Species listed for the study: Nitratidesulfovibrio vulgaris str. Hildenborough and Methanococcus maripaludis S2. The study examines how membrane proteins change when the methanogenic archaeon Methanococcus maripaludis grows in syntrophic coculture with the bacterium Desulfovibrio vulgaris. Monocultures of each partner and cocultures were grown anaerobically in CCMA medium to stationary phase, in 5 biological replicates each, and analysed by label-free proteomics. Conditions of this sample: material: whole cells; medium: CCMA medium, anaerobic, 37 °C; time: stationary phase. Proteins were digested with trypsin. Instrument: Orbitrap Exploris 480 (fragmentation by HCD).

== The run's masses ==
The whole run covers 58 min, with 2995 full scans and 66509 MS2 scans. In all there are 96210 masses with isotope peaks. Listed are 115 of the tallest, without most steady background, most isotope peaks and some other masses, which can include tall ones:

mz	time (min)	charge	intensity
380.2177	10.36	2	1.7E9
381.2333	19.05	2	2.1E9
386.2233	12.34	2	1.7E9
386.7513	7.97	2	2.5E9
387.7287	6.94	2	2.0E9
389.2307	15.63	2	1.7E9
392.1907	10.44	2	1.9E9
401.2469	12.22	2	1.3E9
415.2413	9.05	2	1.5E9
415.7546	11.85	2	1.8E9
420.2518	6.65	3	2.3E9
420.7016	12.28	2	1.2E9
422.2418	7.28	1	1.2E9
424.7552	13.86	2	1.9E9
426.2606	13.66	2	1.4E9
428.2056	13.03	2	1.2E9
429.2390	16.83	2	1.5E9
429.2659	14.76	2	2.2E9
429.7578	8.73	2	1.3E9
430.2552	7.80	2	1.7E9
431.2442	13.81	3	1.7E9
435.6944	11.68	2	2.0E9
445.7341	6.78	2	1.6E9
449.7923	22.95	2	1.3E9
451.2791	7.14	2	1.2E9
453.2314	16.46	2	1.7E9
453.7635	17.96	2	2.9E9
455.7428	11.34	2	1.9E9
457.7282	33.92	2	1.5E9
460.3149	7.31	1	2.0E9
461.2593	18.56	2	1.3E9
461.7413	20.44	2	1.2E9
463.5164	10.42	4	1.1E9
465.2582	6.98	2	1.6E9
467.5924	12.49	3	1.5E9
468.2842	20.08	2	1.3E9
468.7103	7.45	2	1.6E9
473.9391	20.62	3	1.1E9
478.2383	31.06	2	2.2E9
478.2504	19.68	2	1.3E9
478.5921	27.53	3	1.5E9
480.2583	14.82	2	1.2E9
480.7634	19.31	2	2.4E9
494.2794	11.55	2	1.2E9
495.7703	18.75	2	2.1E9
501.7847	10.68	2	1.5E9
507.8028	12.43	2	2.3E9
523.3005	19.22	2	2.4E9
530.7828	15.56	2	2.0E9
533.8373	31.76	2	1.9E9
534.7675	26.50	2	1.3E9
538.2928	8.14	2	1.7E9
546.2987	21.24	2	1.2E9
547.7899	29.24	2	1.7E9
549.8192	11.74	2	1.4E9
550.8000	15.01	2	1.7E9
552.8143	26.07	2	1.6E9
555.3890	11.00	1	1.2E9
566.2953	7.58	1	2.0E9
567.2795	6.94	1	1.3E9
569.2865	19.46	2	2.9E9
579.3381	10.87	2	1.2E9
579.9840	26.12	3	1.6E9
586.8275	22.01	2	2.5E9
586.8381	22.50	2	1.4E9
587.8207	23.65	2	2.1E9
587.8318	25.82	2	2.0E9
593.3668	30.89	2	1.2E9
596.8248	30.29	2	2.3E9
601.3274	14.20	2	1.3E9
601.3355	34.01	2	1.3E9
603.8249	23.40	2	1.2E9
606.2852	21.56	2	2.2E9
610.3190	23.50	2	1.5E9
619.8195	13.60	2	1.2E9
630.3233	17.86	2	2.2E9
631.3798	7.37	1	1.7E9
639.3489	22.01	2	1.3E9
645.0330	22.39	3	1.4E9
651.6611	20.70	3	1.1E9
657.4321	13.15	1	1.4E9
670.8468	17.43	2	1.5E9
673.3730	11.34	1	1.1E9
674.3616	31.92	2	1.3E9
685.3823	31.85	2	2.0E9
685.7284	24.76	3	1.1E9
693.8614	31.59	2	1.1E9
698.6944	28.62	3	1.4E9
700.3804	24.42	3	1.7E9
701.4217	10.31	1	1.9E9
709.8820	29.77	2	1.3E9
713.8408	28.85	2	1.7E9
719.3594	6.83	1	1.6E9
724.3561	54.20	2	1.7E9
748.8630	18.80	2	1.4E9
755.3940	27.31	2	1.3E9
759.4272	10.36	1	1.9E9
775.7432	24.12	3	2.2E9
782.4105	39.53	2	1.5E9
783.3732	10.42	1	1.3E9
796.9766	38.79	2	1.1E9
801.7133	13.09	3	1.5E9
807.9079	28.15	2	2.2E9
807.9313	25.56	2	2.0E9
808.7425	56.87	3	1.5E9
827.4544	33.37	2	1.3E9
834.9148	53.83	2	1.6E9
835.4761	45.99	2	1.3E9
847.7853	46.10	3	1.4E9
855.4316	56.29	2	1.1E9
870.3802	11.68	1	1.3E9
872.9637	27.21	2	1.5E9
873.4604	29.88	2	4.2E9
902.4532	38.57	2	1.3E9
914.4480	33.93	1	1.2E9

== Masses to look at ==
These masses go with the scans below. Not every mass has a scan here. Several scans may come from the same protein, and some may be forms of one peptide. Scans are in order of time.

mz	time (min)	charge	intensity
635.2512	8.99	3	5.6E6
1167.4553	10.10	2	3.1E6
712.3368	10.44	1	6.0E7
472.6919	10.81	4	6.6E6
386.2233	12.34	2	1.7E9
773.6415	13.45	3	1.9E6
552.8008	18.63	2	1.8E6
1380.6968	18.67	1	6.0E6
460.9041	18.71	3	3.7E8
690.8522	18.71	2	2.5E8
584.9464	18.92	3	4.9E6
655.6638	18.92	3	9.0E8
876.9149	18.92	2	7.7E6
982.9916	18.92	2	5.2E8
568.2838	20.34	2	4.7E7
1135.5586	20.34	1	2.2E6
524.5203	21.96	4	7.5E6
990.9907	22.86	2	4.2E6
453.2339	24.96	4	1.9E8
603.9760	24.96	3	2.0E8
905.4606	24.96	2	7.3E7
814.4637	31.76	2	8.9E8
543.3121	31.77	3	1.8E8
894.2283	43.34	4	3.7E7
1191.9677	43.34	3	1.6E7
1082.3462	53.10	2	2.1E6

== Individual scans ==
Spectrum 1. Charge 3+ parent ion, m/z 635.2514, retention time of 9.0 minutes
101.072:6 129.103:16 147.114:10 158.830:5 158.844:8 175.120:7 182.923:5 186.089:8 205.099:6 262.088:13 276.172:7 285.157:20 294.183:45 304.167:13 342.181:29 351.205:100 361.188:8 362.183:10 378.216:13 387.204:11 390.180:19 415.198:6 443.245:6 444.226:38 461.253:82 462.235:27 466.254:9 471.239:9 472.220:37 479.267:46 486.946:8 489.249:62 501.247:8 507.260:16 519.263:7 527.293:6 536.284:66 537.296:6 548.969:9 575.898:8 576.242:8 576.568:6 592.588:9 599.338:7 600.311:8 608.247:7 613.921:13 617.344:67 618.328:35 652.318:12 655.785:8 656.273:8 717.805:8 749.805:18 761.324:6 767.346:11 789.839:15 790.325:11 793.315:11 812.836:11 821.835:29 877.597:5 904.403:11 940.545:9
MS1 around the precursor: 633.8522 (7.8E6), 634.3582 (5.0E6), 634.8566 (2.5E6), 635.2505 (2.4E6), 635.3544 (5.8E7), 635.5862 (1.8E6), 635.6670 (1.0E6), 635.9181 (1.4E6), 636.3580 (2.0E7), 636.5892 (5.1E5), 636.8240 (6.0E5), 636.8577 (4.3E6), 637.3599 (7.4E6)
Best candidate: GGM[Oxidation]GSGMMQM[Oxidation]HDGEGPHR
Confidence: low, 45%
Runners-up: GGM[Oxidation]GSGMM[Oxidation]QMHDGEGPHR (very low, 30%); GGM[Oxidation]GSGM[Oxidation]MQMHDGEGPHR (very low, 10%)
Localization is not certain.
Source protein: Zinc resistance-associated protein homolog (DVU_3384, Q725P0, Nitratidesulfovibrio vulgaris)
Fragment matches under the best match:
ion	m/z
imm(Q)	101.072
y1	175.120
b3	262.088
y4	466.254
precursor-CH4SO^3+	613.921
y6	652.318
y13-CH4SO^2+	717.805
y13^2+	749.805
y14-CH4SO^2+	761.324
y7	767.346
y14^2+	793.315
y15-H2O^2+	812.836
y15^2+	821.835
y8	904.403

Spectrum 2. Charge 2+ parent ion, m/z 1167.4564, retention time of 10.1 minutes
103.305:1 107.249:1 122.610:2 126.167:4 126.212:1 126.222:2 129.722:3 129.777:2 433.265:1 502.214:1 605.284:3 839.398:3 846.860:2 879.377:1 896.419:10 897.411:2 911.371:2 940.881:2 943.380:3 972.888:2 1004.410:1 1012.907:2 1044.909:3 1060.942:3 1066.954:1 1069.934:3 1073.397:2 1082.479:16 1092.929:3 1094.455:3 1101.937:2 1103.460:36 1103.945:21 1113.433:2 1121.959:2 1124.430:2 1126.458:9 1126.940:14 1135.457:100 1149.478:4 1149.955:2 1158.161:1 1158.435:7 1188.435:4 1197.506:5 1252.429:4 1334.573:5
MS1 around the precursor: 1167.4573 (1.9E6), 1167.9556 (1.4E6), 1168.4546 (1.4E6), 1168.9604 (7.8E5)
Best candidate: GGMGSGM[Oxidation]M[Oxidation]QMHDGEGPHRGQNM
Confidence: low, 45%
Runners-up: GGMGSGM[Oxidation]MQM[Oxidation]HDGEGPHRGQNM (very low, 25%); GGMGSGMM[Oxidation]QM[Oxidation]HDGEGPHRGQNM (very low, 20%)
Localization is not certain.
Source protein: Zinc resistance-associated protein homolog (DVU_3384, Q725P0, Nitratidesulfovibrio vulgaris)
Fragment matches under the best match:
ion	m/z
y5	605.284
y7	839.398
y8	896.419
y17-CH4SO^2+	940.881
b18^2+	943.380
y17^2+	972.888
y19-CH4SO^2+	1012.907
y19^2+	1044.909
b11-CH4SO	1073.397
y10	1082.479
b21^2+	1092.929
precursor-CH4SO^2+	1135.457
precursor-H2O^2+	1158.435
b12-CH4SO	1188.435
y11	1197.506
b12	1252.429
y12	1334.573

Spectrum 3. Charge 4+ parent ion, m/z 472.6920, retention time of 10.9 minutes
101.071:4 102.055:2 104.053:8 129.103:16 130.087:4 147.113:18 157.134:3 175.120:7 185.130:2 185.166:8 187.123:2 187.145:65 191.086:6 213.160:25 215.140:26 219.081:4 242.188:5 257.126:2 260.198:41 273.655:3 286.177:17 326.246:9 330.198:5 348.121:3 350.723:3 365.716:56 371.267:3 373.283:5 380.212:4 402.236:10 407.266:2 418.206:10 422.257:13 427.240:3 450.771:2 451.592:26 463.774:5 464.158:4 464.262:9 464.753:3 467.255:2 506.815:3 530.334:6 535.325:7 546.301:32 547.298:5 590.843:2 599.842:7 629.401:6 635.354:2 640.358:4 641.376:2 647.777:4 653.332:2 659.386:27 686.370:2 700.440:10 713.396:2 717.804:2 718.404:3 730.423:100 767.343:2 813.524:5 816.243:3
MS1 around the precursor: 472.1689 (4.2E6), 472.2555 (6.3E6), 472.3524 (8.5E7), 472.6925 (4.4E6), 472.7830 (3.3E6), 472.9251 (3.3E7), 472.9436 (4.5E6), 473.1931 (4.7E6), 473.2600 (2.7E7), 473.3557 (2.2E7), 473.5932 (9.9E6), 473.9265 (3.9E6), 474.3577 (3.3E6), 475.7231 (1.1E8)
Best candidate: GGMGSGM[Oxidation]MQMHDGEGPHR
Confidence: very low, 35%
Runners-up: GGM[Oxidation]GSGMMQMHDGEGPHR (very low, 20%); none of these (low, 45%)
Localization is not certain.
Source protein: Zinc resistance-associated protein homolog (DVU_3384, Q725P0, Nitratidesulfovibrio vulgaris), if the peptide is right
Fragment matches under the best match:
ion	m/z
imm(Q)	101.071
imm(E)	102.055
imm(M)	104.053
y1	175.120
y11^2+	647.777
y7	767.343
Apparently also in the isolation window: M[Oxidation]AEGAQLAVKPSAK, charge 3, m/z 472.92; its peaks: y1 147.113, b2 219.081, b3 348.121, y4 402.236, y5 530.334, y6 629.401, y7 700.440, y8 813.524

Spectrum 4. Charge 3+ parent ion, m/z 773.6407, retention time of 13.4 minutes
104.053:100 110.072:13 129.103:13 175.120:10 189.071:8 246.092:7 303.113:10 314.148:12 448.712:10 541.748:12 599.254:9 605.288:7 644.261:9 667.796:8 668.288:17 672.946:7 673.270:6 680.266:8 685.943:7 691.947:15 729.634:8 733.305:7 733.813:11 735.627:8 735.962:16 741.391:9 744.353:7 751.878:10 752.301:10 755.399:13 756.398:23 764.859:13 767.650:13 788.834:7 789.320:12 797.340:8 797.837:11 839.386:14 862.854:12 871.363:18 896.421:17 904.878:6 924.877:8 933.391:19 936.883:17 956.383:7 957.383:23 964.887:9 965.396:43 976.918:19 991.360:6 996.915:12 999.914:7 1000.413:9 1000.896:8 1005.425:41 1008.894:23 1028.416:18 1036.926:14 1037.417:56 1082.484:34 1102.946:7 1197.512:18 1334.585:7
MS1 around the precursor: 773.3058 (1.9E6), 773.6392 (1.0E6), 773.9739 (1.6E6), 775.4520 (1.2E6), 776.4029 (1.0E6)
Best candidate: GGMGSGMM[Oxidation]Q[Deamidated]MHDGEGPHRGQNM
Confidence: moderate, 80%
Runners-up: GGMGSGM[Oxidation]MQ[Deamidated]MHDGEGPHRGQNM (very low, 10%)
Localization is not certain.
Source protein: Zinc resistance-associated protein homolog (DVU_3384, Q725P0, Nitratidesulfovibrio vulgaris)
Fragment matches under the best match:
ion	m/z
imm(M)	104.053
imm(H)	110.072
internal-GM	189.071
b3	246.092
b4	303.113
y8^2+	448.712
y10^2+	541.748
y11^2+	599.254
y5	605.288
y12^2+	667.796
y19^3+	691.947
y13^2+	733.305
y13^2+ isotope	733.813
y20^3+	735.627
y20^3+ isotope	735.962
precursor-CH4SO^3+	752.301
y14-H2O^2+	788.834
y14-NH3^2+	789.320
y14^2+	797.837
y7	839.386
y15-NH3^2+	862.854
y15^2+	871.363
y8	896.421
y16-CH4SO^2+	904.878
y16^2+	936.883
y17-H2O^2+	956.383
y17^2+	965.396
y18^2+	1008.894
b20^2+	1028.416
y19^2+	1037.417
y10	1082.484
y20^2+	1102.946
y11	1197.512
y12	1334.585

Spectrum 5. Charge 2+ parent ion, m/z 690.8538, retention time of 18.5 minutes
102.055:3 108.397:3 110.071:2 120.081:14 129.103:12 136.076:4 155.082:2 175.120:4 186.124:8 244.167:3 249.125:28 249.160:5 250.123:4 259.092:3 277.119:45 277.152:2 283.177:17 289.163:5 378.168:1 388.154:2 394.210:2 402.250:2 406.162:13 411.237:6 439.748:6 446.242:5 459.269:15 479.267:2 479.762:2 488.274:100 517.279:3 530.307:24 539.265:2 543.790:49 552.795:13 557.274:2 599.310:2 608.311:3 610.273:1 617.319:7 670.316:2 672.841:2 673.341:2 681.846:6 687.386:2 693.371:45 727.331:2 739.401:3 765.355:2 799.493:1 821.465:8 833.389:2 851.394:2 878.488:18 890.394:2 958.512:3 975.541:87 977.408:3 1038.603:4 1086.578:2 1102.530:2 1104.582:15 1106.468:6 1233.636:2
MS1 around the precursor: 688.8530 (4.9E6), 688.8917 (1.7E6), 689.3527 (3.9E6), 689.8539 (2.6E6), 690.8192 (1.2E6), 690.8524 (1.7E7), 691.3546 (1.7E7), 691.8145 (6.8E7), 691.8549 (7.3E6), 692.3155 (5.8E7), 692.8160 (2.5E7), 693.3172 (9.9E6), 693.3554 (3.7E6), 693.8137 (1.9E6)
Best candidate: FEEPGKYAGLGGR
Confidence: very high, 99%
Source protein: Aldehyde:ferredoxin oxidoreductase, tungsten-containing (aor, Q72CV4, Nitratidesulfovibrio vulgaris)
Fragment matches:
ion	m/z
imm(E)	102.055
imm(F)	120.081
imm(Y)	136.076
internal-PG	155.082
y1	175.120
internal-GK	186.124
a2	249.125
internal-EE	259.092
b2	277.119
internal-PGK	283.177
y3	289.163
a3	378.168
b3-H2O	388.154
y4	402.250
b3	406.162
y8^2+	411.237
y9^2+	439.748
internal-PGKY	446.242
y5	459.269
y10-NH3^2+	479.762
y10^2+	488.274
internal-PGKYA	517.279
y6	530.307
y11-H2O^2+	543.790
y11^2+	552.795
y12-H2O^2+	608.311
y12^2+	617.319
b6-H2O	670.316
precursor-H2O^2+	681.846
y7	693.371
y8	821.465
b7-H2O	833.389
b7	851.394
y9	878.488
y10-NH3	958.512
y10	975.541
y11-H2O	1086.578
y11	1104.582
y12	1233.636

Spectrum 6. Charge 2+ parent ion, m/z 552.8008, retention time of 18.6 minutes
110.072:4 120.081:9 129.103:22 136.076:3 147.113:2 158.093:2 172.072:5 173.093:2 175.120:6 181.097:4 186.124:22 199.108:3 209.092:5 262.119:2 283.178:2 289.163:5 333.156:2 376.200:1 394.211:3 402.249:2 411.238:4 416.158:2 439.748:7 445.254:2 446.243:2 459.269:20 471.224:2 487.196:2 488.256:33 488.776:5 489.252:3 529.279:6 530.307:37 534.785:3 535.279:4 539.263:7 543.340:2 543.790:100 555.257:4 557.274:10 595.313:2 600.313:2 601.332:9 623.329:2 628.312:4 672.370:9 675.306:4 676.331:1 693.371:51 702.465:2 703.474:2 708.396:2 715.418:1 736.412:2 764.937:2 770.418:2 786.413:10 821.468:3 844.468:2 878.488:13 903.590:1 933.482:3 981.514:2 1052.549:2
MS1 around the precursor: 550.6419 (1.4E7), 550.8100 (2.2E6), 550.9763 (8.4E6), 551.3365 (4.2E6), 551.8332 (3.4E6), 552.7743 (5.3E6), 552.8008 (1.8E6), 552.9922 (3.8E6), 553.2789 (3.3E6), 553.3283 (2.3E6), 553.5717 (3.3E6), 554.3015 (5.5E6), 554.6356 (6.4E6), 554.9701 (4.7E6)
Against scan 5, the neutral mass is about 276.11 Da lighter. The peaks in common include scan 5's y4, y5, y6, y7, y8, y8^2+, y9 and y9^2+.
Best candidate: EPGKYAGLGGR
Confidence: very high, 99%
Source protein: Aldehyde:ferredoxin oxidoreductase, tungsten-containing (aor, Q72CV4, Nitratidesulfovibrio vulgaris)
Fragment matches:
ion	m/z
imm(Y)	136.076
y1-NH3	158.093
y1	175.120
internal-GK	186.124
a2	199.108
b2-H2O	209.092
internal-PGK	283.178
y3	289.163
b4-H2O	394.211
y4	402.249
y8^2+	411.238
y9^2+	439.748
internal-PGKY	446.243
y5	459.269
y6	530.307
precursor-H2O^2+	543.790
b5-H2O	557.274
b6-H2O	628.312
y7	693.371
y8	821.468
y9	878.488

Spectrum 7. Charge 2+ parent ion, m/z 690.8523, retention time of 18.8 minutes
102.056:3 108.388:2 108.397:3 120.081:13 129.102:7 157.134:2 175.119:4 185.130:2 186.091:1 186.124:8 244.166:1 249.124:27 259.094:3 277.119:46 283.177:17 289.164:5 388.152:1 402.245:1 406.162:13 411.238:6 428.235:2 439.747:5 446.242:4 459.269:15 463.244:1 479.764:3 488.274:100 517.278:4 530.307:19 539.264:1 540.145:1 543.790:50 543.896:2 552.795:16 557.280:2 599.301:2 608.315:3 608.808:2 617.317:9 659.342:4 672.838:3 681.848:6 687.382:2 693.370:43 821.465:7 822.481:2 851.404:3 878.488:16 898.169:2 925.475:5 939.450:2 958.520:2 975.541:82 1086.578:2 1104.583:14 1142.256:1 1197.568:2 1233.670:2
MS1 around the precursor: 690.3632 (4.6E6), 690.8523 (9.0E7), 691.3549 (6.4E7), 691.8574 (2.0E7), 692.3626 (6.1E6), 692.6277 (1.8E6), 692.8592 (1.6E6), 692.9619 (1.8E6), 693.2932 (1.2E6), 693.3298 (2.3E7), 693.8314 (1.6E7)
Same precursor as scan 5 and at about the same time. Recurring here: that scan's y8^2+, y9, y9^2+, y10, y10^2+, y11, y11^2+ and y12^2+.
Best candidate: FEEPGKYAGLGGR
Confidence: very high, 99%
Source protein: Aldehyde:ferredoxin oxidoreductase, tungsten-containing (aor, Q72CV4, Nitratidesulfovibrio vulgaris)
Fragment matches:
ion	m/z
imm(E)	102.056
imm(F)	120.081
y1	175.119
internal-GK	186.124
a2	249.124
internal-EE	259.094
b2	277.119
internal-PGK	283.177
y3	289.164
b3-H2O	388.152
y4	402.245
b3	406.162
y8^2+	411.238
y9^2+	439.747
internal-PGKY	446.242
y5	459.269
y10-NH3^2+	479.764
y10^2+	488.274
internal-PGKYA	517.278
y6	530.307
y11-H2O^2+	543.790
y11^2+	552.795
y12-H2O^2+	608.315
y12-NH3^2+	608.808
y12^2+	617.317
precursor-H2O^2+	681.848
y7	693.370
y8	821.465
b7	851.404
y9	878.488
y10-NH3	958.520
y10	975.541
y11-H2O	1086.578
y11	1104.583

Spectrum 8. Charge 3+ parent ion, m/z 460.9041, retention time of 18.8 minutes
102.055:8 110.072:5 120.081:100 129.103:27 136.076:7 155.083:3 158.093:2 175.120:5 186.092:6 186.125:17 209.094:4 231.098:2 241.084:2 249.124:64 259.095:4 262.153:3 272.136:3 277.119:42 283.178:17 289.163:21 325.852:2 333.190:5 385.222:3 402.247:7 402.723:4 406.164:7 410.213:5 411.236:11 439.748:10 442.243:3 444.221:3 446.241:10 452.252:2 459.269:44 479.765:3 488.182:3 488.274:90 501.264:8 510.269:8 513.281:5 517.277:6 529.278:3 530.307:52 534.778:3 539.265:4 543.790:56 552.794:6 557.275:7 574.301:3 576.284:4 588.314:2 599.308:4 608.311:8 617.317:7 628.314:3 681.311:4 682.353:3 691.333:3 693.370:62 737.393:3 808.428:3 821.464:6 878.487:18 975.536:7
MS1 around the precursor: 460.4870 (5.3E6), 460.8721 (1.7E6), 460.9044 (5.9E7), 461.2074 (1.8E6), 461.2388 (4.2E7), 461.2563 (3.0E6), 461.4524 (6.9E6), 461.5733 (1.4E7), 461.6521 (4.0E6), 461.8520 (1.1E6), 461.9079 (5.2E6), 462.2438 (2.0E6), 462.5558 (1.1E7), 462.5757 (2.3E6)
The same neutral mass as scan 7, at another charge and at about the same time. The peaks in common include scan 7's y8, y8^2+, y9, y9^2+, y10, y10^2+, y11^2+ and y12^2+.
Best candidate: FEEPGKYAGLGGR
Confidence: very high, 99%
Source protein: Aldehyde:ferredoxin oxidoreductase, tungsten-containing (aor, Q72CV4, Nitratidesulfovibrio vulgaris)
Fragment matches:
ion	m/z
imm(E)	102.055
imm(F)	120.081
imm(Y)	136.076
internal-PG	155.083
y1-NH3	158.093
y1	175.120
internal-GK	186.125
internal-EE-CO	231.098
internal-EE-H2O	241.084
a2	249.124
internal-EE	259.095
y3-NH3	272.136
b2	277.119
internal-PGK	283.178
y3	289.163
y10^3+	325.852
y4-NH3	385.222
y4	402.247
y8-NH3^2+	402.723
b3	406.164
y8^2+	411.236
y9^2+	439.748
y5-NH3	442.243
internal-PGKY	446.241
y5	459.269
y10-NH3^2+	479.765
y10^2+	488.274
y6-NH3	513.281
internal-PGKYA	517.277
y6	530.307
y11-H2O^2+	543.790
y11^2+	552.794
internal-PGKYAG	574.301
y12-H2O^2+	608.311
y12^2+	617.317
y7	693.370
y8	821.464
y9	878.487
y10	975.536

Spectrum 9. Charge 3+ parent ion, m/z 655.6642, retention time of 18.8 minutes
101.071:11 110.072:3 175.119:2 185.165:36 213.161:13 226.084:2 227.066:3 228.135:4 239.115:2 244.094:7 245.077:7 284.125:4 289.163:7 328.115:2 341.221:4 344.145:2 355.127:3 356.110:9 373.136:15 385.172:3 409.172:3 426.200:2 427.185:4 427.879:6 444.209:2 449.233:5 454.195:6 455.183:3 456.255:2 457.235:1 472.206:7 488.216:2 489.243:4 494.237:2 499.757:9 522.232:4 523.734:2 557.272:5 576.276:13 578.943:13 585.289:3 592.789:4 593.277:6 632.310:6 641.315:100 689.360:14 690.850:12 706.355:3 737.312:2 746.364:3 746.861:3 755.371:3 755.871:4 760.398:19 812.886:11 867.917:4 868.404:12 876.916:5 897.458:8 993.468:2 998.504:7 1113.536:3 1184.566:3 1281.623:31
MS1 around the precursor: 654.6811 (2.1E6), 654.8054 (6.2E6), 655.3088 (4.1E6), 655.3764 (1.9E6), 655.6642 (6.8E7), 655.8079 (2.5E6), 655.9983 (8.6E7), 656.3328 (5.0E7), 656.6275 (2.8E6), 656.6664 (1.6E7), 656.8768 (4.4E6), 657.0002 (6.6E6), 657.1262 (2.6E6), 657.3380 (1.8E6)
Best candidate: LVQDEVPADTHALSAENR
Confidence: very high, 99%
Source protein: Aldehyde:ferredoxin oxidoreductase, tungsten-containing (aor, Q72CV4, Nitratidesulfovibrio vulgaris)
Fragment matches:
ion	m/z
imm(Q)	101.071
imm(H)	110.072
y1	175.119
a2	185.165
b2	213.161
internal-DE-H2O	227.066
internal-VQ	228.135
internal-TH	239.115
internal-QD	244.094
internal-DE	245.077
internal-PAD	284.125
y2	289.163
b3	341.221
internal-DEV	344.145
internal-QDE-H2O	355.127
internal-QDE	373.136
internal-PADT	385.172
y8^2+	449.233
internal-VQDE	472.206
y4	489.243
y9^2+	499.757
internal-PADTH	522.232
y10^2+	557.272
y5	576.276
b5	585.289
y11^2+	592.789
y12-H2O^2+	632.310
y12^2+	641.315
y6	689.360
y13^2+	690.850
y14-H2O^2+	746.364
y14-NH3^2+	746.861
y14^2+	755.371
y14^2+ isotope	755.871
y7	760.398
y15^2+	812.886
y16-H2O^2+	867.917
y16-NH3^2+	868.404
y16^2+	876.916
y8	897.458
y9	998.504
y10	1113.536
y11	1184.566
y12	1281.623

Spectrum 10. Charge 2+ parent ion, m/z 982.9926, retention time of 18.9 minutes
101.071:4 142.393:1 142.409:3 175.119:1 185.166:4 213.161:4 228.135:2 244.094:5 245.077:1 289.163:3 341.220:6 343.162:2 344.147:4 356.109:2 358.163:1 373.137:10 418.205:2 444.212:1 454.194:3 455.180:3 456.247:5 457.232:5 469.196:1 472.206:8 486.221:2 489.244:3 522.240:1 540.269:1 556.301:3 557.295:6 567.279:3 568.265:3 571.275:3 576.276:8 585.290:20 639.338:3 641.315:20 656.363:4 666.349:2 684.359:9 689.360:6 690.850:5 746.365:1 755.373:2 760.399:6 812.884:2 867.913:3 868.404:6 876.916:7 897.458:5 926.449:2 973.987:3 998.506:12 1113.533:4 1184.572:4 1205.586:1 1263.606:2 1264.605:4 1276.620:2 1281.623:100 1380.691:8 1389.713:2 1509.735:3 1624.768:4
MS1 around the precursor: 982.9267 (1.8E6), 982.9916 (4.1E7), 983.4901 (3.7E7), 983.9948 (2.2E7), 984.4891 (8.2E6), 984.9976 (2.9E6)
The same neutral mass as scan 9, at another charge and at about the same time. Shared peaks include that scan's y10, y11, y12, y12^2+, y13^2+, y14^2+, y15^2+ and y16^2+.
Best candidate: LVQDEVPADTHALSAENR
Confidence: very high, 99%
Source protein: Aldehyde:ferredoxin oxidoreductase, tungsten-containing (aor, Q72CV4, Nitratidesulfovibrio vulgaris)
Fragment matches:
ion	m/z
imm(Q)	101.071
y1	175.119
a2	185.166
b2	213.161
internal-VQ	228.135
internal-QD	244.094
internal-DE	245.077
y2	289.163
b3	341.220
internal-VQD	343.162
internal-DEV	344.147
internal-QDE	373.137
y3	418.205
b4	456.247
internal-VQDE	472.206
y4	489.244
a5	557.295
b5-H2O	567.279
b5-NH3	568.265
y5	576.276
b5	585.290
y12^2+	641.315
a6	656.363
b6-H2O	666.349
b6	684.359
y6	689.360
y13^2+	690.850
y14-H2O^2+	746.365
y14^2+	755.373
y7	760.399
y15^2+	812.884
y16-H2O^2+	867.913
y16-NH3^2+	868.404
y16^2+	876.916
y8	897.458
y17^2+	926.449
precursor-H2O^2+	973.987
y9	998.506
y10	1113.533
y11	1184.572
b11	1205.586
y12-H2O	1263.606
y12-NH3	1264.605
b12	1276.620
y12	1281.623
y13	1380.691
b13	1389.713
y14	1509.735
y15	1624.768

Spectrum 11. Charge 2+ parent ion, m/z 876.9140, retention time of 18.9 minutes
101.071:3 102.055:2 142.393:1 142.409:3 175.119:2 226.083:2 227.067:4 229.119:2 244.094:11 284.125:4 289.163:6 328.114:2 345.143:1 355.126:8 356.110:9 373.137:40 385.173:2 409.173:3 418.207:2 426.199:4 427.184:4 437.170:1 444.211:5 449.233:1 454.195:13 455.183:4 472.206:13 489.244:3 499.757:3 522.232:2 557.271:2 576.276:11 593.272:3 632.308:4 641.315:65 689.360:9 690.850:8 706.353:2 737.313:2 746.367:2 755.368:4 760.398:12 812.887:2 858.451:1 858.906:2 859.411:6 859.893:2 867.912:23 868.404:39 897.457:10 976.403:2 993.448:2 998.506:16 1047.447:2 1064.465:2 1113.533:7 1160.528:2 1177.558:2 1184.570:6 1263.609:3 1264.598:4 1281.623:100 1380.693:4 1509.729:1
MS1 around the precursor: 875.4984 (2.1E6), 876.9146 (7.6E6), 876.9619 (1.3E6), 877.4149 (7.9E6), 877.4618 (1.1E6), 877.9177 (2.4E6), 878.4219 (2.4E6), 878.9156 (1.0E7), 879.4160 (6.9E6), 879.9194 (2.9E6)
Compared with scan 10, this peptide measures about 212.16 Da lighter. The two peak together, so the shorter may have broken off the longer in the ion source. Recurring here: that scan's y11, y12, y12^2+, y13, y13^2+, y14, y14^2+ and y15^2+. Shifted by that mass: that scan's b4 to 244.094 (b2 here), b5 to 373.137 (b3 here), b6 to 472.206 (b4 here), b12 to 1064.465 (b10 here), b13 to 1177.558 (b11 here).
Best candidate: QDEVPADTHALSAENR
Confidence: very high, 99%
Source protein: Aldehyde:ferredoxin oxidoreductase, tungsten-containing (aor, Q72CV4, Nitratidesulfovibrio vulgaris)
Fragment matches:
ion	m/z
a1	101.071
imm(E)	102.055
y1	175.119
b2-H2O	226.083
b2-NH3	227.067
internal-EV	229.119
b2	244.094
internal-PAD	284.125
y2	289.163
a3	345.143
b3-H2O	355.126
b3-NH3	356.110
b3	373.137
internal-PADT	385.173
y3	418.207
a4	444.211
y8^2+	449.233
b4-H2O	454.195
b4-NH3	455.183
b4	472.206
y4	489.244
y9^2+	499.757
internal-PADTH	522.232
y10^2+	557.271
y5	576.276
internal-PADTHA	593.272
y12-H2O^2+	632.308
y12^2+	641.315
y6	689.360
y13^2+	690.850
b7-H2O	737.313
y14-H2O^2+	746.367
y14^2+	755.368
y7	760.398
y15^2+	812.887
precursor-H2O^2+	867.912
precursor-NH3^2+	868.404
y8	897.457
b9-NH3	976.403
y9	998.506
b10-NH3	1047.447
b10	1064.465
y10	1113.533
b11-NH3	1160.528
b11	1177.558
y11	1184.570
y12-H2O	1263.609
y12	1281.623
y13	1380.693
y14	1509.729

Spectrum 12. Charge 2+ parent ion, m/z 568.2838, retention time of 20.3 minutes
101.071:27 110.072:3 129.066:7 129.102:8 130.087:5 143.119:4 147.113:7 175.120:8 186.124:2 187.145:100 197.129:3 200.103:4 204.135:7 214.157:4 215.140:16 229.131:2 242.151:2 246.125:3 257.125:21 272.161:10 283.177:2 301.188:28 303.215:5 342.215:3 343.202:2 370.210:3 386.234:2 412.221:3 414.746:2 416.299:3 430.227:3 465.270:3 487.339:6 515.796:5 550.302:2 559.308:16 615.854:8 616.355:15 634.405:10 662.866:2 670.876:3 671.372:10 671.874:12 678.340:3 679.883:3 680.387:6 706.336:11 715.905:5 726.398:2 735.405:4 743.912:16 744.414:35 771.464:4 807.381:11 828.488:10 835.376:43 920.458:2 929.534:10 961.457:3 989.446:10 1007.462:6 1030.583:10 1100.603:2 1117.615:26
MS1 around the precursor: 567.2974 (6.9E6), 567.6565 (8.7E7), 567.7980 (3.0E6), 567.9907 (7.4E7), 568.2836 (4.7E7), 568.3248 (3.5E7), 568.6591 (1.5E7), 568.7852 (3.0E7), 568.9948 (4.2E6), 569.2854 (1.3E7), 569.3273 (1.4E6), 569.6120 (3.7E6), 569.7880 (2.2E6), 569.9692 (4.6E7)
Best candidate: SWRFEEPGK
Confidence: very high, 99%
Source protein: Aldehyde:ferredoxin oxidoreductase, tungsten-containing (aor, Q72CV4, Nitratidesulfovibrio vulgaris)
Fragment matches:
ion	m/z
y1-H2O	129.102
y1-NH3	130.087
y1	147.113
y2-H2O	186.124
y2	204.135
a2	246.125
y3-H2O	283.177
y3	301.188
y4-H2O	412.221
a5	678.340
b5	706.336
a6	807.381
b6	835.376
a8	961.457
b8	989.446
Apparently also in the isolation window: TLGAQISTTGHFAIKR, charge 3, m/z 567.66; its peaks: y1 175.120, b2 215.140, b3 272.161, y2 303.215, b4 343.202, y3 416.299, y4 487.339, y5 634.405, b7 671.372, y6 771.464, y7 828.488, y8 929.534, y9 1030.583, y10 1117.615

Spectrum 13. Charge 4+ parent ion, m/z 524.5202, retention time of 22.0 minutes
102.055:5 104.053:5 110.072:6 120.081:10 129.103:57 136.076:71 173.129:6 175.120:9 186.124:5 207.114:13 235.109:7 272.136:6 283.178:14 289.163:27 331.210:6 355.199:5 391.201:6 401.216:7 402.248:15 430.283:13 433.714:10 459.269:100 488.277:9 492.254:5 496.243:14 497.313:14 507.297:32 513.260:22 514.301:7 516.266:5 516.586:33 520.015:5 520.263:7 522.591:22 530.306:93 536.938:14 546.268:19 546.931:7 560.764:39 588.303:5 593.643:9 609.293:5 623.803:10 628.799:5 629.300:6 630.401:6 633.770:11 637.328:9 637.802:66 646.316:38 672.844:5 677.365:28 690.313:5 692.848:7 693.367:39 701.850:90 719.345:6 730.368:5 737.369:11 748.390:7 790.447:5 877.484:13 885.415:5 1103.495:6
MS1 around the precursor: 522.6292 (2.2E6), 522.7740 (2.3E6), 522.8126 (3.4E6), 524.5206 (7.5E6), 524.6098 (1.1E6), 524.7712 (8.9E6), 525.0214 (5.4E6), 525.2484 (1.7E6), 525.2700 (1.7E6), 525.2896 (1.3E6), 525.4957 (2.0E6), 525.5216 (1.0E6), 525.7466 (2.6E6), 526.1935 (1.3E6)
Compared with scan 5, the neutral mass is about 714.36 Da heavier. Recurring here: scan 5's y1, y3, y4, y5, y6, y7 and y10^2+.
Best candidate: ERSWRFEEPGKYAGLGGR
Confidence: very high, 99%
Source protein: Aldehyde:ferredoxin oxidoreductase, tungsten-containing (aor, Q72CV4, Nitratidesulfovibrio vulgaris)
Fragment matches:
ion	m/z
a1	102.055
imm(F)	120.081
imm(Y)	136.076
y1	175.120
internal-GK	186.124
internal-YA-CO	207.114
internal-YA	235.109
y3-NH3	272.136
internal-PGK	283.178
y3	289.163
y4	402.248
y5	459.269
y10^2+	488.277
b7^2+	496.243
precursor-H2O^4+	520.015
precursor-NH3^4+	520.263
b12^3+	522.591
y6	530.306
b13^3+	546.268
b8^2+	560.764
b9^2+	609.293
b10-H2O^2+	628.799
b10-H2O^2+ isotope	629.300
b10^2+	637.802
b11-H2O^2+	692.848
y7	693.367
b11^2+	701.850
b8-NH3	1103.495

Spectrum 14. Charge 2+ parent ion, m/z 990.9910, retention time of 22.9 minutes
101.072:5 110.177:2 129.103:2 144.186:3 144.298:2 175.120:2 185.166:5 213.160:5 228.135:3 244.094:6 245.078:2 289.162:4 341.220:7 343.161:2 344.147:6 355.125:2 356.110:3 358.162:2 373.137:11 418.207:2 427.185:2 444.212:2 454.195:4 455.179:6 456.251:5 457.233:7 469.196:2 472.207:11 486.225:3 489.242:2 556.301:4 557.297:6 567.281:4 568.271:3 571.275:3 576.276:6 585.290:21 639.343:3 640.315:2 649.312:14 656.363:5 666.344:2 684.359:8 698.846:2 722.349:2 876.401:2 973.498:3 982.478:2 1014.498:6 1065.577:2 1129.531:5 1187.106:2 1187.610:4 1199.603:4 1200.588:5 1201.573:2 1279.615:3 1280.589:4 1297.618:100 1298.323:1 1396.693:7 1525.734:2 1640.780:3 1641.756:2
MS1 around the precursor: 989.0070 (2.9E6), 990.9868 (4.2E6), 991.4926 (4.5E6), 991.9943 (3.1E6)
Against scan 9, this peptide measures about 16.00 Da heavier. The peaks in common include that scan's b2, b3, b5, y1, y2, y4 and y5. Shifted by that mass, divided by the ion's charge: that scan's y9 to 1014.498, y10 to 1129.531, y12 to 1297.618, y12^2+ to 649.312, y13^2+ to 698.846.
Best candidate: LVQDEVPADTH[Oxidation]ALSAENR
Confidence: moderate, 70%
Runners-up: none of these (very low, 30%)
Source protein: Aldehyde:ferredoxin oxidoreductase, tungsten-containing (aor, Q72CV4, Nitratidesulfovibrio vulgaris), if the peptide is right
Fragment matches:
ion	m/z
imm(Q)	101.072
y1	175.120
a2	185.166
b2	213.160
internal-VQ	228.135
internal-QD	244.094
internal-DE	245.078
y2	289.162
b3	341.220
internal-VQD	343.161
internal-DEV	344.147
internal-QDE-H2O	355.125
internal-QDE	373.137
y3	418.207
b4	456.251
internal-VQDE	472.207
y4	489.242
a5	557.297
b5-H2O	567.281
b5-NH3	568.271
y5	576.276
b5	585.290
y12-H2O^2+	640.315
y12^2+	649.312
a6	656.363
b6-H2O	666.344
b6	684.359
y13^2+	698.846
y16-NH3^2+	876.401
precursor-NH3^2+	982.478
y9	1014.498
y10	1129.531
y12-H2O	1279.615
y12-NH3	1280.589
y12	1297.618
y13	1396.693
y14	1525.734
y15	1640.780

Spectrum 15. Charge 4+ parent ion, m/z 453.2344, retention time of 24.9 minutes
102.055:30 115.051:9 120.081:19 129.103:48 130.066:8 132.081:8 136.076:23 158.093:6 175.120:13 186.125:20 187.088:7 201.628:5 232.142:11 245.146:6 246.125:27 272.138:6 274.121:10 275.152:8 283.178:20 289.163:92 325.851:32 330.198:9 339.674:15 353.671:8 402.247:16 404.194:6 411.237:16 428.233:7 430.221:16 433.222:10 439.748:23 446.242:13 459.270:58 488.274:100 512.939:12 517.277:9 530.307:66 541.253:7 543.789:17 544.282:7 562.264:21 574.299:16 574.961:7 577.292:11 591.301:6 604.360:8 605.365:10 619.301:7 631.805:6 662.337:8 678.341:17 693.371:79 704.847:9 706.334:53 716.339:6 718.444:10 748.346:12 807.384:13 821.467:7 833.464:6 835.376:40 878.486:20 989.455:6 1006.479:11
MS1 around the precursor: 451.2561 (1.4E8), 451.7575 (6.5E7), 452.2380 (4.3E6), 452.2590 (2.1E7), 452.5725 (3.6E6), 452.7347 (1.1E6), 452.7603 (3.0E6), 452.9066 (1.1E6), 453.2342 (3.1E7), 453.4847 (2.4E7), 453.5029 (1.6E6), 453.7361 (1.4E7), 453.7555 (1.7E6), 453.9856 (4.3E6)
Relative to scan 13, the neutral mass is about 285.14 Da lighter. Recurring here: scan 13's y1, y3, y4, y5, y6, y7 and y10^2+. Shifted by that mass, divided by the ion's charge: that scan's b7^2+ to 353.671 (b5^2+ here).
Best candidate: SWRFEEPGKYAGLGGR
Confidence: very high, 99%
Source protein: Aldehyde:ferredoxin oxidoreductase, tungsten-containing (aor, Q72CV4, Nitratidesulfovibrio vulgaris)
Fragment matches:
ion	m/z
imm(E)	102.055
internal-GG	115.051
imm(F)	120.081
imm(Y)	136.076
y1-NH3	158.093
y1	175.120
internal-GK	186.125
y4^2+	201.628
y2	232.142
a2	246.125
y3-NH3	272.138
b2	274.121
internal-PGK	283.178
y3	289.163
y10^3+	325.851
b5^2+	353.671
y4	402.247
y8^2+	411.237
b3	430.221
internal-RFE	433.222
y9^2+	439.748
internal-PGKY	446.242
y5	459.270
y10^2+	488.274
y14^3+	512.939
internal-PGKYA	517.277
y6	530.307
y11-H2O^2+	543.789
y11-NH3^2+	544.282
internal-RFEE	562.264
internal-PGKYAG	574.299
y15^3+	574.961
b4	577.292
internal-WRFE	619.301
b10-H2O^2+	631.805
a5	678.341
y7	693.371
b12^2+	704.847
b5	706.334
a6	807.384
y8	821.467
b6	835.376
y9	878.486
b8	989.455

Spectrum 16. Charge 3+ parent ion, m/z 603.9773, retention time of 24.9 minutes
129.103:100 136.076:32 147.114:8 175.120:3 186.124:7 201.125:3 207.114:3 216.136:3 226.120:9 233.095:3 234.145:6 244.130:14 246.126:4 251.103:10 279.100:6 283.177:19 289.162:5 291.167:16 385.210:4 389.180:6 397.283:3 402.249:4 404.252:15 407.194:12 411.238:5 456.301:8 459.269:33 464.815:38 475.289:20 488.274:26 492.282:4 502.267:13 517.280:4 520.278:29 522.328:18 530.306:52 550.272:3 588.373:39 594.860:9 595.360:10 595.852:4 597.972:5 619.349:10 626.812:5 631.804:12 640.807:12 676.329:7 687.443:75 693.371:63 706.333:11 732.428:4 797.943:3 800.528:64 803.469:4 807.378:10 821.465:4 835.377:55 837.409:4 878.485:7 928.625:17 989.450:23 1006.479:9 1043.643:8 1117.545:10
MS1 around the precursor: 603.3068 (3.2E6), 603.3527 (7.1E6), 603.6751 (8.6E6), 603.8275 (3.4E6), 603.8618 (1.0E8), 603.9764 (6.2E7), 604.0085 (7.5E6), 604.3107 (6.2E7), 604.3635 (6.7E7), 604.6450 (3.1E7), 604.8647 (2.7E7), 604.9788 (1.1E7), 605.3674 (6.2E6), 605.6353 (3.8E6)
Same neutral mass as scan 15, in a different charge state and at about the same time. Recurring here: that scan's y4, y5, y6, y7, y8, y8^2+, y9 and y10^2+.
Best candidate: SWRFEEPGKYAGLGGR
Confidence: very high, 99%
Source protein: Aldehyde:ferredoxin oxidoreductase, tungsten-containing (aor, Q72CV4, Nitratidesulfovibrio vulgaris)
Fragment matches:
ion	m/z
imm(Y)	136.076
y1	175.120
a2	246.126
internal-PGK	283.177
y3	289.162
y4	402.249
y8^2+	411.238
y5	459.269
y10^2+	488.274
internal-PGKYA	517.280
y6	530.306
b9-H2O^2+	550.272
precursor-H2O^3+	597.972
b10-H2O^2+	631.804
b10^2+	640.807
b11^2+	676.329
y7	693.371
b5	706.333
a6	807.378
y8	821.465
b6	835.377
y9	878.485
b8	989.450
b9	1117.545
Apparently also in the isolation window: YDKLVLALGSK, charge 2, m/z 603.86; its peaks: y1 147.114, y2 234.145, b2 279.100, y3 291.167, y4 404.252, b3 407.194, y5 475.289, b4 520.278, y6 588.373, b5 619.349, y7 687.443, b6 732.428, y8 800.528, b7 803.469, y9 928.625, y10 1043.643

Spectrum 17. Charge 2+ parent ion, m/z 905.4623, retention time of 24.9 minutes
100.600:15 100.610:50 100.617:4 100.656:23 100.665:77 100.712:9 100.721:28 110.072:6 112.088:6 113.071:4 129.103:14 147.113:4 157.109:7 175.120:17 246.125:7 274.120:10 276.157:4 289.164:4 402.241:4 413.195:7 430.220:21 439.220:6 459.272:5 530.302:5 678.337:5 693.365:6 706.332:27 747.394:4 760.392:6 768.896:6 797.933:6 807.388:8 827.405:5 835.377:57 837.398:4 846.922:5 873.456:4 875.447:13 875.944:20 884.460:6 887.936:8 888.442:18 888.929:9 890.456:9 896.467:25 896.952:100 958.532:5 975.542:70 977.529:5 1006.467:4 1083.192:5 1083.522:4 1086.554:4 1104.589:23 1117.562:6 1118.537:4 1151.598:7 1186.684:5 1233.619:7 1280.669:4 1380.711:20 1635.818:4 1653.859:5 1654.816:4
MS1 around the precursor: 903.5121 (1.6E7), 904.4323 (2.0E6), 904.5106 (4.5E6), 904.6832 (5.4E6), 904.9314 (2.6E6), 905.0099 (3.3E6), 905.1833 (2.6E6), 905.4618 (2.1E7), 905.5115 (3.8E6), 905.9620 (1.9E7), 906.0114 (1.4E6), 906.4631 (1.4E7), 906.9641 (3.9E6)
The same neutral mass as scan 16, in a different charge state and at about the same time. The peaks in common include that scan's b6, b9, y1, y3, y4, y5, y6 and y7.
Best candidate: SWRFEEPGKYAGLGGR
Confidence: very high, 99%
Source protein: Aldehyde:ferredoxin oxidoreductase, tungsten-containing (aor, Q72CV4, Nitratidesulfovibrio vulgaris)
Fragment matches:
ion	m/z
imm(R-NH3)	112.088
y1-H2O	157.109
y1	175.120
a2	246.125
b2	274.120
y3	289.164
y4	402.241
b3-NH3	413.195
b3	430.220
y5	459.272
y6	530.302
a5	678.337
y7	693.365
b5	706.332
y14-NH3^2+	760.392
y14^2+	768.896
b6	835.377
precursor-H2O^2+	896.467
precursor-NH3^2+	896.952
y10	975.542
y11-H2O	1086.554
y11	1104.589
b9	1117.562
y12	1233.619
y13	1380.711
b15	1635.818

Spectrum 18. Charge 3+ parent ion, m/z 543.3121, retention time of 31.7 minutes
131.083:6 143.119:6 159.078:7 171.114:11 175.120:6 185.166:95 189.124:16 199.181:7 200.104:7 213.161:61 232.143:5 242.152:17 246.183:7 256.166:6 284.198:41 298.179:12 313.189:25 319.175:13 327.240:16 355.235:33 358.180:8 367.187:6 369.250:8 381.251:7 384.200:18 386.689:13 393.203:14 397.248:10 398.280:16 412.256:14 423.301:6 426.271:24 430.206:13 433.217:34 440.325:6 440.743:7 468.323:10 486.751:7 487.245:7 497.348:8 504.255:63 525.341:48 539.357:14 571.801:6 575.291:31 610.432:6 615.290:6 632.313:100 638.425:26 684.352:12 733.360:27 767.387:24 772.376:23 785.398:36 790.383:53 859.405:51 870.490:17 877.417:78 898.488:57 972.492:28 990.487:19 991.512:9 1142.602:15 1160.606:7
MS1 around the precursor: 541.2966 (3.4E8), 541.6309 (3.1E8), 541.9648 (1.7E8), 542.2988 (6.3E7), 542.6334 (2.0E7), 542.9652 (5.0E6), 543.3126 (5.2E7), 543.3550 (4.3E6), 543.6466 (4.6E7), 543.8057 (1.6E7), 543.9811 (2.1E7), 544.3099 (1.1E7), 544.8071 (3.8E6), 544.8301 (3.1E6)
Best candidate: IVAAIGLLSGTGAANSGR
Confidence: very high, 99%
Source protein: Aldehyde:ferredoxin oxidoreductase, tungsten-containing (aor, Q72CV4, Nitratidesulfovibrio vulgaris)
Fragment matches:
ion	m/z
internal-GT-CO	131.083
internal-VA-CO	143.119
internal-GT	159.078
internal-VA	171.114
y1	175.120
a2	185.166
internal-GAA	200.104
b2	213.161
y2	232.143
internal-VAA	242.152
internal-AAI	256.166
b3	284.198
internal-AAIG	313.189
y3	319.175
a4	327.240
b4	355.235
y8-H2O^2+	358.180
y8^2+	367.187
y9-H2O^2+	386.689
y10-H2O^2+	430.206
y4	433.217
a5	440.325
b5	468.323
y11-H2O^2+	486.751
y11-NH3^2+	487.245
a6	497.348
y5	504.255
b6	525.341
y13-H2O^2+	571.801
y6	575.291
a7	610.432
y7-NH3	615.290
y7	632.313
b7	638.425
y8	733.360
y9-H2O	772.376
y9	790.383
y10-H2O	859.405
y10	877.417
y11-H2O	972.492
y13-H2O	1142.602
y13	1160.606

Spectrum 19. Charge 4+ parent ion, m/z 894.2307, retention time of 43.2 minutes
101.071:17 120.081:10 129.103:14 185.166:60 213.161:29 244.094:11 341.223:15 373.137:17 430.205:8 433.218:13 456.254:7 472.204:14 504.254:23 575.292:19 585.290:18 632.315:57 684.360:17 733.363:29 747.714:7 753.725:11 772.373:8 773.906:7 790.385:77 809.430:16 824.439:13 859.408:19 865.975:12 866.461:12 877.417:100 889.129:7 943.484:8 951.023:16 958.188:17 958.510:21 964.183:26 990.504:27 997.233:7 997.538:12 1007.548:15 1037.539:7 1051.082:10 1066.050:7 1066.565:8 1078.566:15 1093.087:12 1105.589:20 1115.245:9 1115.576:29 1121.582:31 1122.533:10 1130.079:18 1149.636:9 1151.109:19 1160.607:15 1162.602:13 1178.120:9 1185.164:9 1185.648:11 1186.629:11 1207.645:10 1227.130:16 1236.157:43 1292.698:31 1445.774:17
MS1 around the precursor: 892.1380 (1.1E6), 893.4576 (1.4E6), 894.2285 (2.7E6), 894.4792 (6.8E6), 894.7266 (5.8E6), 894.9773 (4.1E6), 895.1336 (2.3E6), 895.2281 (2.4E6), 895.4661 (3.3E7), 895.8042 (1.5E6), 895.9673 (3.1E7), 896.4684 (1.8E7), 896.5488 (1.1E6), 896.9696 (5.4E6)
Against scan 9, the neutral mass is about 1608.92 Da heavier. Shared peaks include that scan's b2, b3 and b5. Moved by the same mass, divided by the ion's charge: scan 9's y12^2+ to 1445.774 (y30^2+ here).
Best candidate: LVQDEVPADTHALSAENRIVAAIGLLSGTGAANSGR
Confidence: very high, 98%
Source protein: Aldehyde:ferredoxin oxidoreductase, tungsten-containing (aor, Q72CV4, Nitratidesulfovibrio vulgaris)
Fragment matches:
ion	m/z
imm(Q)	101.071
a2	185.166
b2	213.161
internal-QD	244.094
b3	341.223
internal-QDE	373.137
y10-H2O^2+	430.205
y4	433.218
b4	456.254
internal-VQDE	472.204
y5	504.254
y6	575.292
b5	585.290
y7	632.315
b6	684.360
y8	733.363
y9-H2O	772.373
y9	790.385
b24^3+	824.439
y10-H2O	859.408
y10	877.417
y30^3+	964.183
y11	990.504
y33^3+	1078.566
y23^2+	1093.087
b21^2+	1115.576
y24^2+	1149.636
b22^2+	1151.109
y13	1160.607
y25^2+	1185.164
b23^2+	1207.645
b24^2+	1236.157
b25^2+	1292.698
y30^2+	1445.774

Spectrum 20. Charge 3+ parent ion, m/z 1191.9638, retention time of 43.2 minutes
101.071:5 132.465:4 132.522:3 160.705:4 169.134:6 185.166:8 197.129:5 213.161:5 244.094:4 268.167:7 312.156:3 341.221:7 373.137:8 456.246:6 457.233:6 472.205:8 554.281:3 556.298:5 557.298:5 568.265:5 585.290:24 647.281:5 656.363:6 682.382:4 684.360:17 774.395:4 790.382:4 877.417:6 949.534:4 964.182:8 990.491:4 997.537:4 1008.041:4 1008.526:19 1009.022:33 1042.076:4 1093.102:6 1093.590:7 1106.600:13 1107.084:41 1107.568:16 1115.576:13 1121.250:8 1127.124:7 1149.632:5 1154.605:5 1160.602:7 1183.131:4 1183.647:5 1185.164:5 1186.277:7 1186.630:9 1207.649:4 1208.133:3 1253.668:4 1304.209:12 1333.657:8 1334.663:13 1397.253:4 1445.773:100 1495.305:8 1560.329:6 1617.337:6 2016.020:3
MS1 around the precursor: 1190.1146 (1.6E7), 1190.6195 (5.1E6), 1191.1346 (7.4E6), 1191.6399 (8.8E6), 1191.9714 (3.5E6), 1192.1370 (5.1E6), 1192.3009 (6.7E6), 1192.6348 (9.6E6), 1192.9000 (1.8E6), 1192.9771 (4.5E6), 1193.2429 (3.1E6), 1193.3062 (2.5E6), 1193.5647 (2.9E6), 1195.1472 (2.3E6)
Same neutral mass as scan 19, in a different charge state and at about the same time. The peaks in common include scan 19's y9, y10, y11, y13, y23^2+, y24^2+, y25^2+ and y30^2+.
Best candidate: LVQDEVPADTHALSAENRIVAAIGLLSGTGAANSGR
Confidence: very high, 99%
Source protein: Aldehyde:ferredoxin oxidoreductase, tungsten-containing (aor, Q72CV4, Nitratidesulfovibrio vulgaris)
Fragment matches:
ion	m/z
imm(Q)	101.071
internal-VP-CO	169.134
a2	185.166
internal-VP	197.129
b2	213.161
internal-QD	244.094
internal-VPA	268.167
b3	341.221
internal-QDE	373.137
b4	456.246
internal-VQDE	472.205
a5	557.298
b5-NH3	568.265
b5	585.290
a6	656.363
b6	684.360
b15^2+	774.395
y9	790.382
y10	877.417
y20^2+	949.534
y11	990.491
y23^2+	1093.102
b21-NH3^2+	1107.084
b21^2+	1115.576
y34^3+	1121.250
y24^2+	1149.632
y13	1160.602
y25^2+	1185.164
precursor-NH3^3+	1186.277
b23^2+	1207.649
y26^2+	1253.668
y27^2+	1304.209
y29^2+	1397.253
y30^2+	1445.773
y31^2+	1495.305
y33^2+	1617.337

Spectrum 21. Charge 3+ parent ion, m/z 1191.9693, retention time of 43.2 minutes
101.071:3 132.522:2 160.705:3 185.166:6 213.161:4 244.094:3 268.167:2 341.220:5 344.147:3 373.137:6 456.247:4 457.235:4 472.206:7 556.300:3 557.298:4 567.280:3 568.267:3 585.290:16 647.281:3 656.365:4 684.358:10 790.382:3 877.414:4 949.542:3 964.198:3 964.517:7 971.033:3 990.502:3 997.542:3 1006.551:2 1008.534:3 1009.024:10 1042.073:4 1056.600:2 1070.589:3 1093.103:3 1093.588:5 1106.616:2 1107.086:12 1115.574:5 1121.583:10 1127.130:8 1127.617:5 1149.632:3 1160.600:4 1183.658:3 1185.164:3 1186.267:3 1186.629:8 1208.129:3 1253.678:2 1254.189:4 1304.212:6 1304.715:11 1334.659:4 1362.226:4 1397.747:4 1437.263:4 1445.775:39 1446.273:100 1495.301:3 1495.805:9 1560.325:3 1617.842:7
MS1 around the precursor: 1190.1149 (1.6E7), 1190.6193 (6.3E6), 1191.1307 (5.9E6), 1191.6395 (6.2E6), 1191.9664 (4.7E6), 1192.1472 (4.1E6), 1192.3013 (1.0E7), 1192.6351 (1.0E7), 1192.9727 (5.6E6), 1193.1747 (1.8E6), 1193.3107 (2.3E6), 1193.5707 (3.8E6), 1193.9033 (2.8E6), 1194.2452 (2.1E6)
Same neutral mass as scan 19, at another charge and at about the same time. Shared peaks include that scan's y9, y10, y11, y13, y23^2+, y24^2+, y25^2+ and y30^2+.
Best candidate: LVQDEVPADTHALSAENRIVAAIGLLSGTGAANSGR
Confidence: high, 90%
Source protein: Aldehyde:ferredoxin oxidoreductase, tungsten-containing (aor, Q72CV4, Nitratidesulfovibrio vulgaris)
Fragment matches:
ion	m/z
imm(Q)	101.071
a2	185.166
b2	213.161
internal-VPA	268.167
b3	341.220
internal-DEV	344.147
internal-QDE	373.137
b4	456.247
internal-VQDE	472.206
a5	557.298
b5-H2O	567.280
b5-NH3	568.267
b5	585.290
a6	656.365
b6	684.358
y9	790.382
y10	877.414
y20^2+	949.542
y11	990.502
y23^2+	1093.103
b21^2+	1115.574
y24^2+	1149.632
y13	1160.600
y25^2+	1185.164
y26^2+	1253.678
y26^2+ isotope	1254.189
y27^2+	1304.212
y27^2+ isotope	1304.715
y16-H2O	1397.747
y30-NH3^2+	1437.263
y30^2+	1445.775
y30^2+ isotope	1446.273
y31^2+	1495.301

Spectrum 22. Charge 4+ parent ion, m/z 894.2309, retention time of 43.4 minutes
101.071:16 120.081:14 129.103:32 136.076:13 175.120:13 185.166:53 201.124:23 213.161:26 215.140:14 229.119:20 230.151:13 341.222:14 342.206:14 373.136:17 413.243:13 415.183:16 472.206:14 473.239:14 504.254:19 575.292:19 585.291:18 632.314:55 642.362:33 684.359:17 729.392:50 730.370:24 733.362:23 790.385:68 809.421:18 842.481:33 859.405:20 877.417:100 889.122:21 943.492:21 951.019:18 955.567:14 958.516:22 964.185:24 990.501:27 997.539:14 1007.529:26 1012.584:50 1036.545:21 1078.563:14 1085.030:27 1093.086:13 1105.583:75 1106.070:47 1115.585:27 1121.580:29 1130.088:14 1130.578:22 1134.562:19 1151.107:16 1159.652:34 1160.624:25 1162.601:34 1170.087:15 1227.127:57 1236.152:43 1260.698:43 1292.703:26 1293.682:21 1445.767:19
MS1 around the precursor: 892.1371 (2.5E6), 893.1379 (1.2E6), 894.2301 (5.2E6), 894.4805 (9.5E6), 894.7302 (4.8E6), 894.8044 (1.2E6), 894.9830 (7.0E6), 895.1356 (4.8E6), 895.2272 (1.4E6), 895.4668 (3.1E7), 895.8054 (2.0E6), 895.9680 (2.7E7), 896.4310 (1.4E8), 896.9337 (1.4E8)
The same precursor as scan 19 and at about the same time. Shared peaks include that scan's y8, y9, y10, y11, y23^2+, y30^2+, y30^3+ and y33^3+.
Best candidate: LVQDEVPADTHALSAENRIVAAIGLLSGTGAANSGR
Confidence: high, 90%
Source protein: Aldehyde:ferredoxin oxidoreductase, tungsten-containing (aor, Q72CV4, Nitratidesulfovibrio vulgaris)
Fragment matches:
ion	m/z
imm(Q)	101.071
y1	175.120
a2	185.166
internal-LS	201.124
b2	213.161
internal-EV	229.119
b3	341.222
internal-QDE	373.136
internal-VQDE	472.206
y5	504.254
y6	575.292
b5	585.291
y7	632.314
b6	684.359
y8	733.362
y9	790.385
y10-H2O	859.405
y10	877.417
y30^3+	964.185
y11	990.501
y33^3+	1078.563
y23^2+	1093.086
b21^2+	1115.585
b22^2+	1151.107
b24^2+	1236.152
b25^2+	1292.703
y30^2+	1445.767

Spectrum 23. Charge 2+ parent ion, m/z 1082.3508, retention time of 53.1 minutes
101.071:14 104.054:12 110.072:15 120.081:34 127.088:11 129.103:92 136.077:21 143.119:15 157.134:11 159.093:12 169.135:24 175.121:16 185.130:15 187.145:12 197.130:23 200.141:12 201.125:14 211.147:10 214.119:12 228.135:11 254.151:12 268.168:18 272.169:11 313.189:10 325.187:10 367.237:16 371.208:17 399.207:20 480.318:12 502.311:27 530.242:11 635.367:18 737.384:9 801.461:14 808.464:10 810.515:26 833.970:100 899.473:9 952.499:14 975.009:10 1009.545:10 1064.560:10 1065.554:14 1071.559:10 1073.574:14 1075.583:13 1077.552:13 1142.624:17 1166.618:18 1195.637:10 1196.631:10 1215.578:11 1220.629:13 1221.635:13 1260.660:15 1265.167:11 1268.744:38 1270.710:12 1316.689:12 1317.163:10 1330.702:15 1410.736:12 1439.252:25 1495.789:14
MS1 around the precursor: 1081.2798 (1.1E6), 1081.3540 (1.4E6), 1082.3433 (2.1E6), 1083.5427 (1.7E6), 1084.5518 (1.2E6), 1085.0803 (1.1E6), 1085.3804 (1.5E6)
Best candidate: unassigned

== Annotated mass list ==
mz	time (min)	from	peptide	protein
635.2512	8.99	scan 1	GGM[Oxidation]GSGMMQM[Oxidation]HDGEGPHR (site uncertain)	DVU_3384
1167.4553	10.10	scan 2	GGMGSGM[Oxidation]M[Oxidation]QMHDGEGPHRGQNM (site uncertain)	DVU_3384
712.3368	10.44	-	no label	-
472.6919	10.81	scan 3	GGMGSGM[Oxidation]MQMHDGEGPHR (only a guess)	DVU_3384, if the peptide is right
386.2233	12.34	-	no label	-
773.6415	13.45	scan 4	GGMGSGMM[Oxidation]Q[Deamidated]MHDGEGPHRGQNM (site uncertain)	DVU_3384
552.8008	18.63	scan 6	EPGKYAGLGGR	aor
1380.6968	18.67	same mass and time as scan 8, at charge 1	FEEPGKYAGLGGR	aor
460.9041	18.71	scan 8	FEEPGKYAGLGGR	aor
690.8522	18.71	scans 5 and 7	FEEPGKYAGLGGR	aor
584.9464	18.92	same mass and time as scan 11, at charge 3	QDEVPADTHALSAENR	aor
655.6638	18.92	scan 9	LVQDEVPADTHALSAENR	aor
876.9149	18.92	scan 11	QDEVPADTHALSAENR	aor
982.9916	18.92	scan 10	LVQDEVPADTHALSAENR	aor
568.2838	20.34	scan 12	SWRFEEPGK	aor
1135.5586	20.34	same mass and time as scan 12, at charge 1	SWRFEEPGK	aor
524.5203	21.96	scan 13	ERSWRFEEPGKYAGLGGR	aor
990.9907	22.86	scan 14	LVQDEVPADTH[Oxidation]ALSAENR (uncertain)	aor, if the peptide is right
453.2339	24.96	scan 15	SWRFEEPGKYAGLGGR	aor
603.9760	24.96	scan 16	SWRFEEPGKYAGLGGR	aor
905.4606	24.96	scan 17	SWRFEEPGKYAGLGGR	aor
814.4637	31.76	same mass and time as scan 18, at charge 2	IVAAIGLLSGTGAANSGR	aor
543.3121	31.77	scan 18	IVAAIGLLSGTGAANSGR	aor
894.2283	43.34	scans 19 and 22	LVQDEVPADTHALSAENRIVAAIGLLSGTGAANSGR	aor
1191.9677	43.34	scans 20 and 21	LVQDEVPADTHALSAENRIVAAIGLLSGTGAANSGR	aor
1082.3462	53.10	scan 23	no label	-

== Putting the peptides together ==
- Scans 1, 2 and 4: 2 peptides of Zinc resistance-associated protein homolog (DVU_3384, Q725P0, Nitratidesulfovibrio vulgaris). These scans cover residues 152-173 of its 173 residues. Scan 3 may belong here too.
- Scans 5, 6, 7, 8, 9, 10, 11, 12, 13, 15, 16, 17, 18, 19, 20, 21 and 22: 9 peptides of Aldehyde:ferredoxin oxidoreductase, tungsten-containing (aor, Q72CV4, Nitratidesulfovibrio vulgaris). These scans cover residues 11-28 and 34-69 of its 576 residues. Scan 14 may belong here too.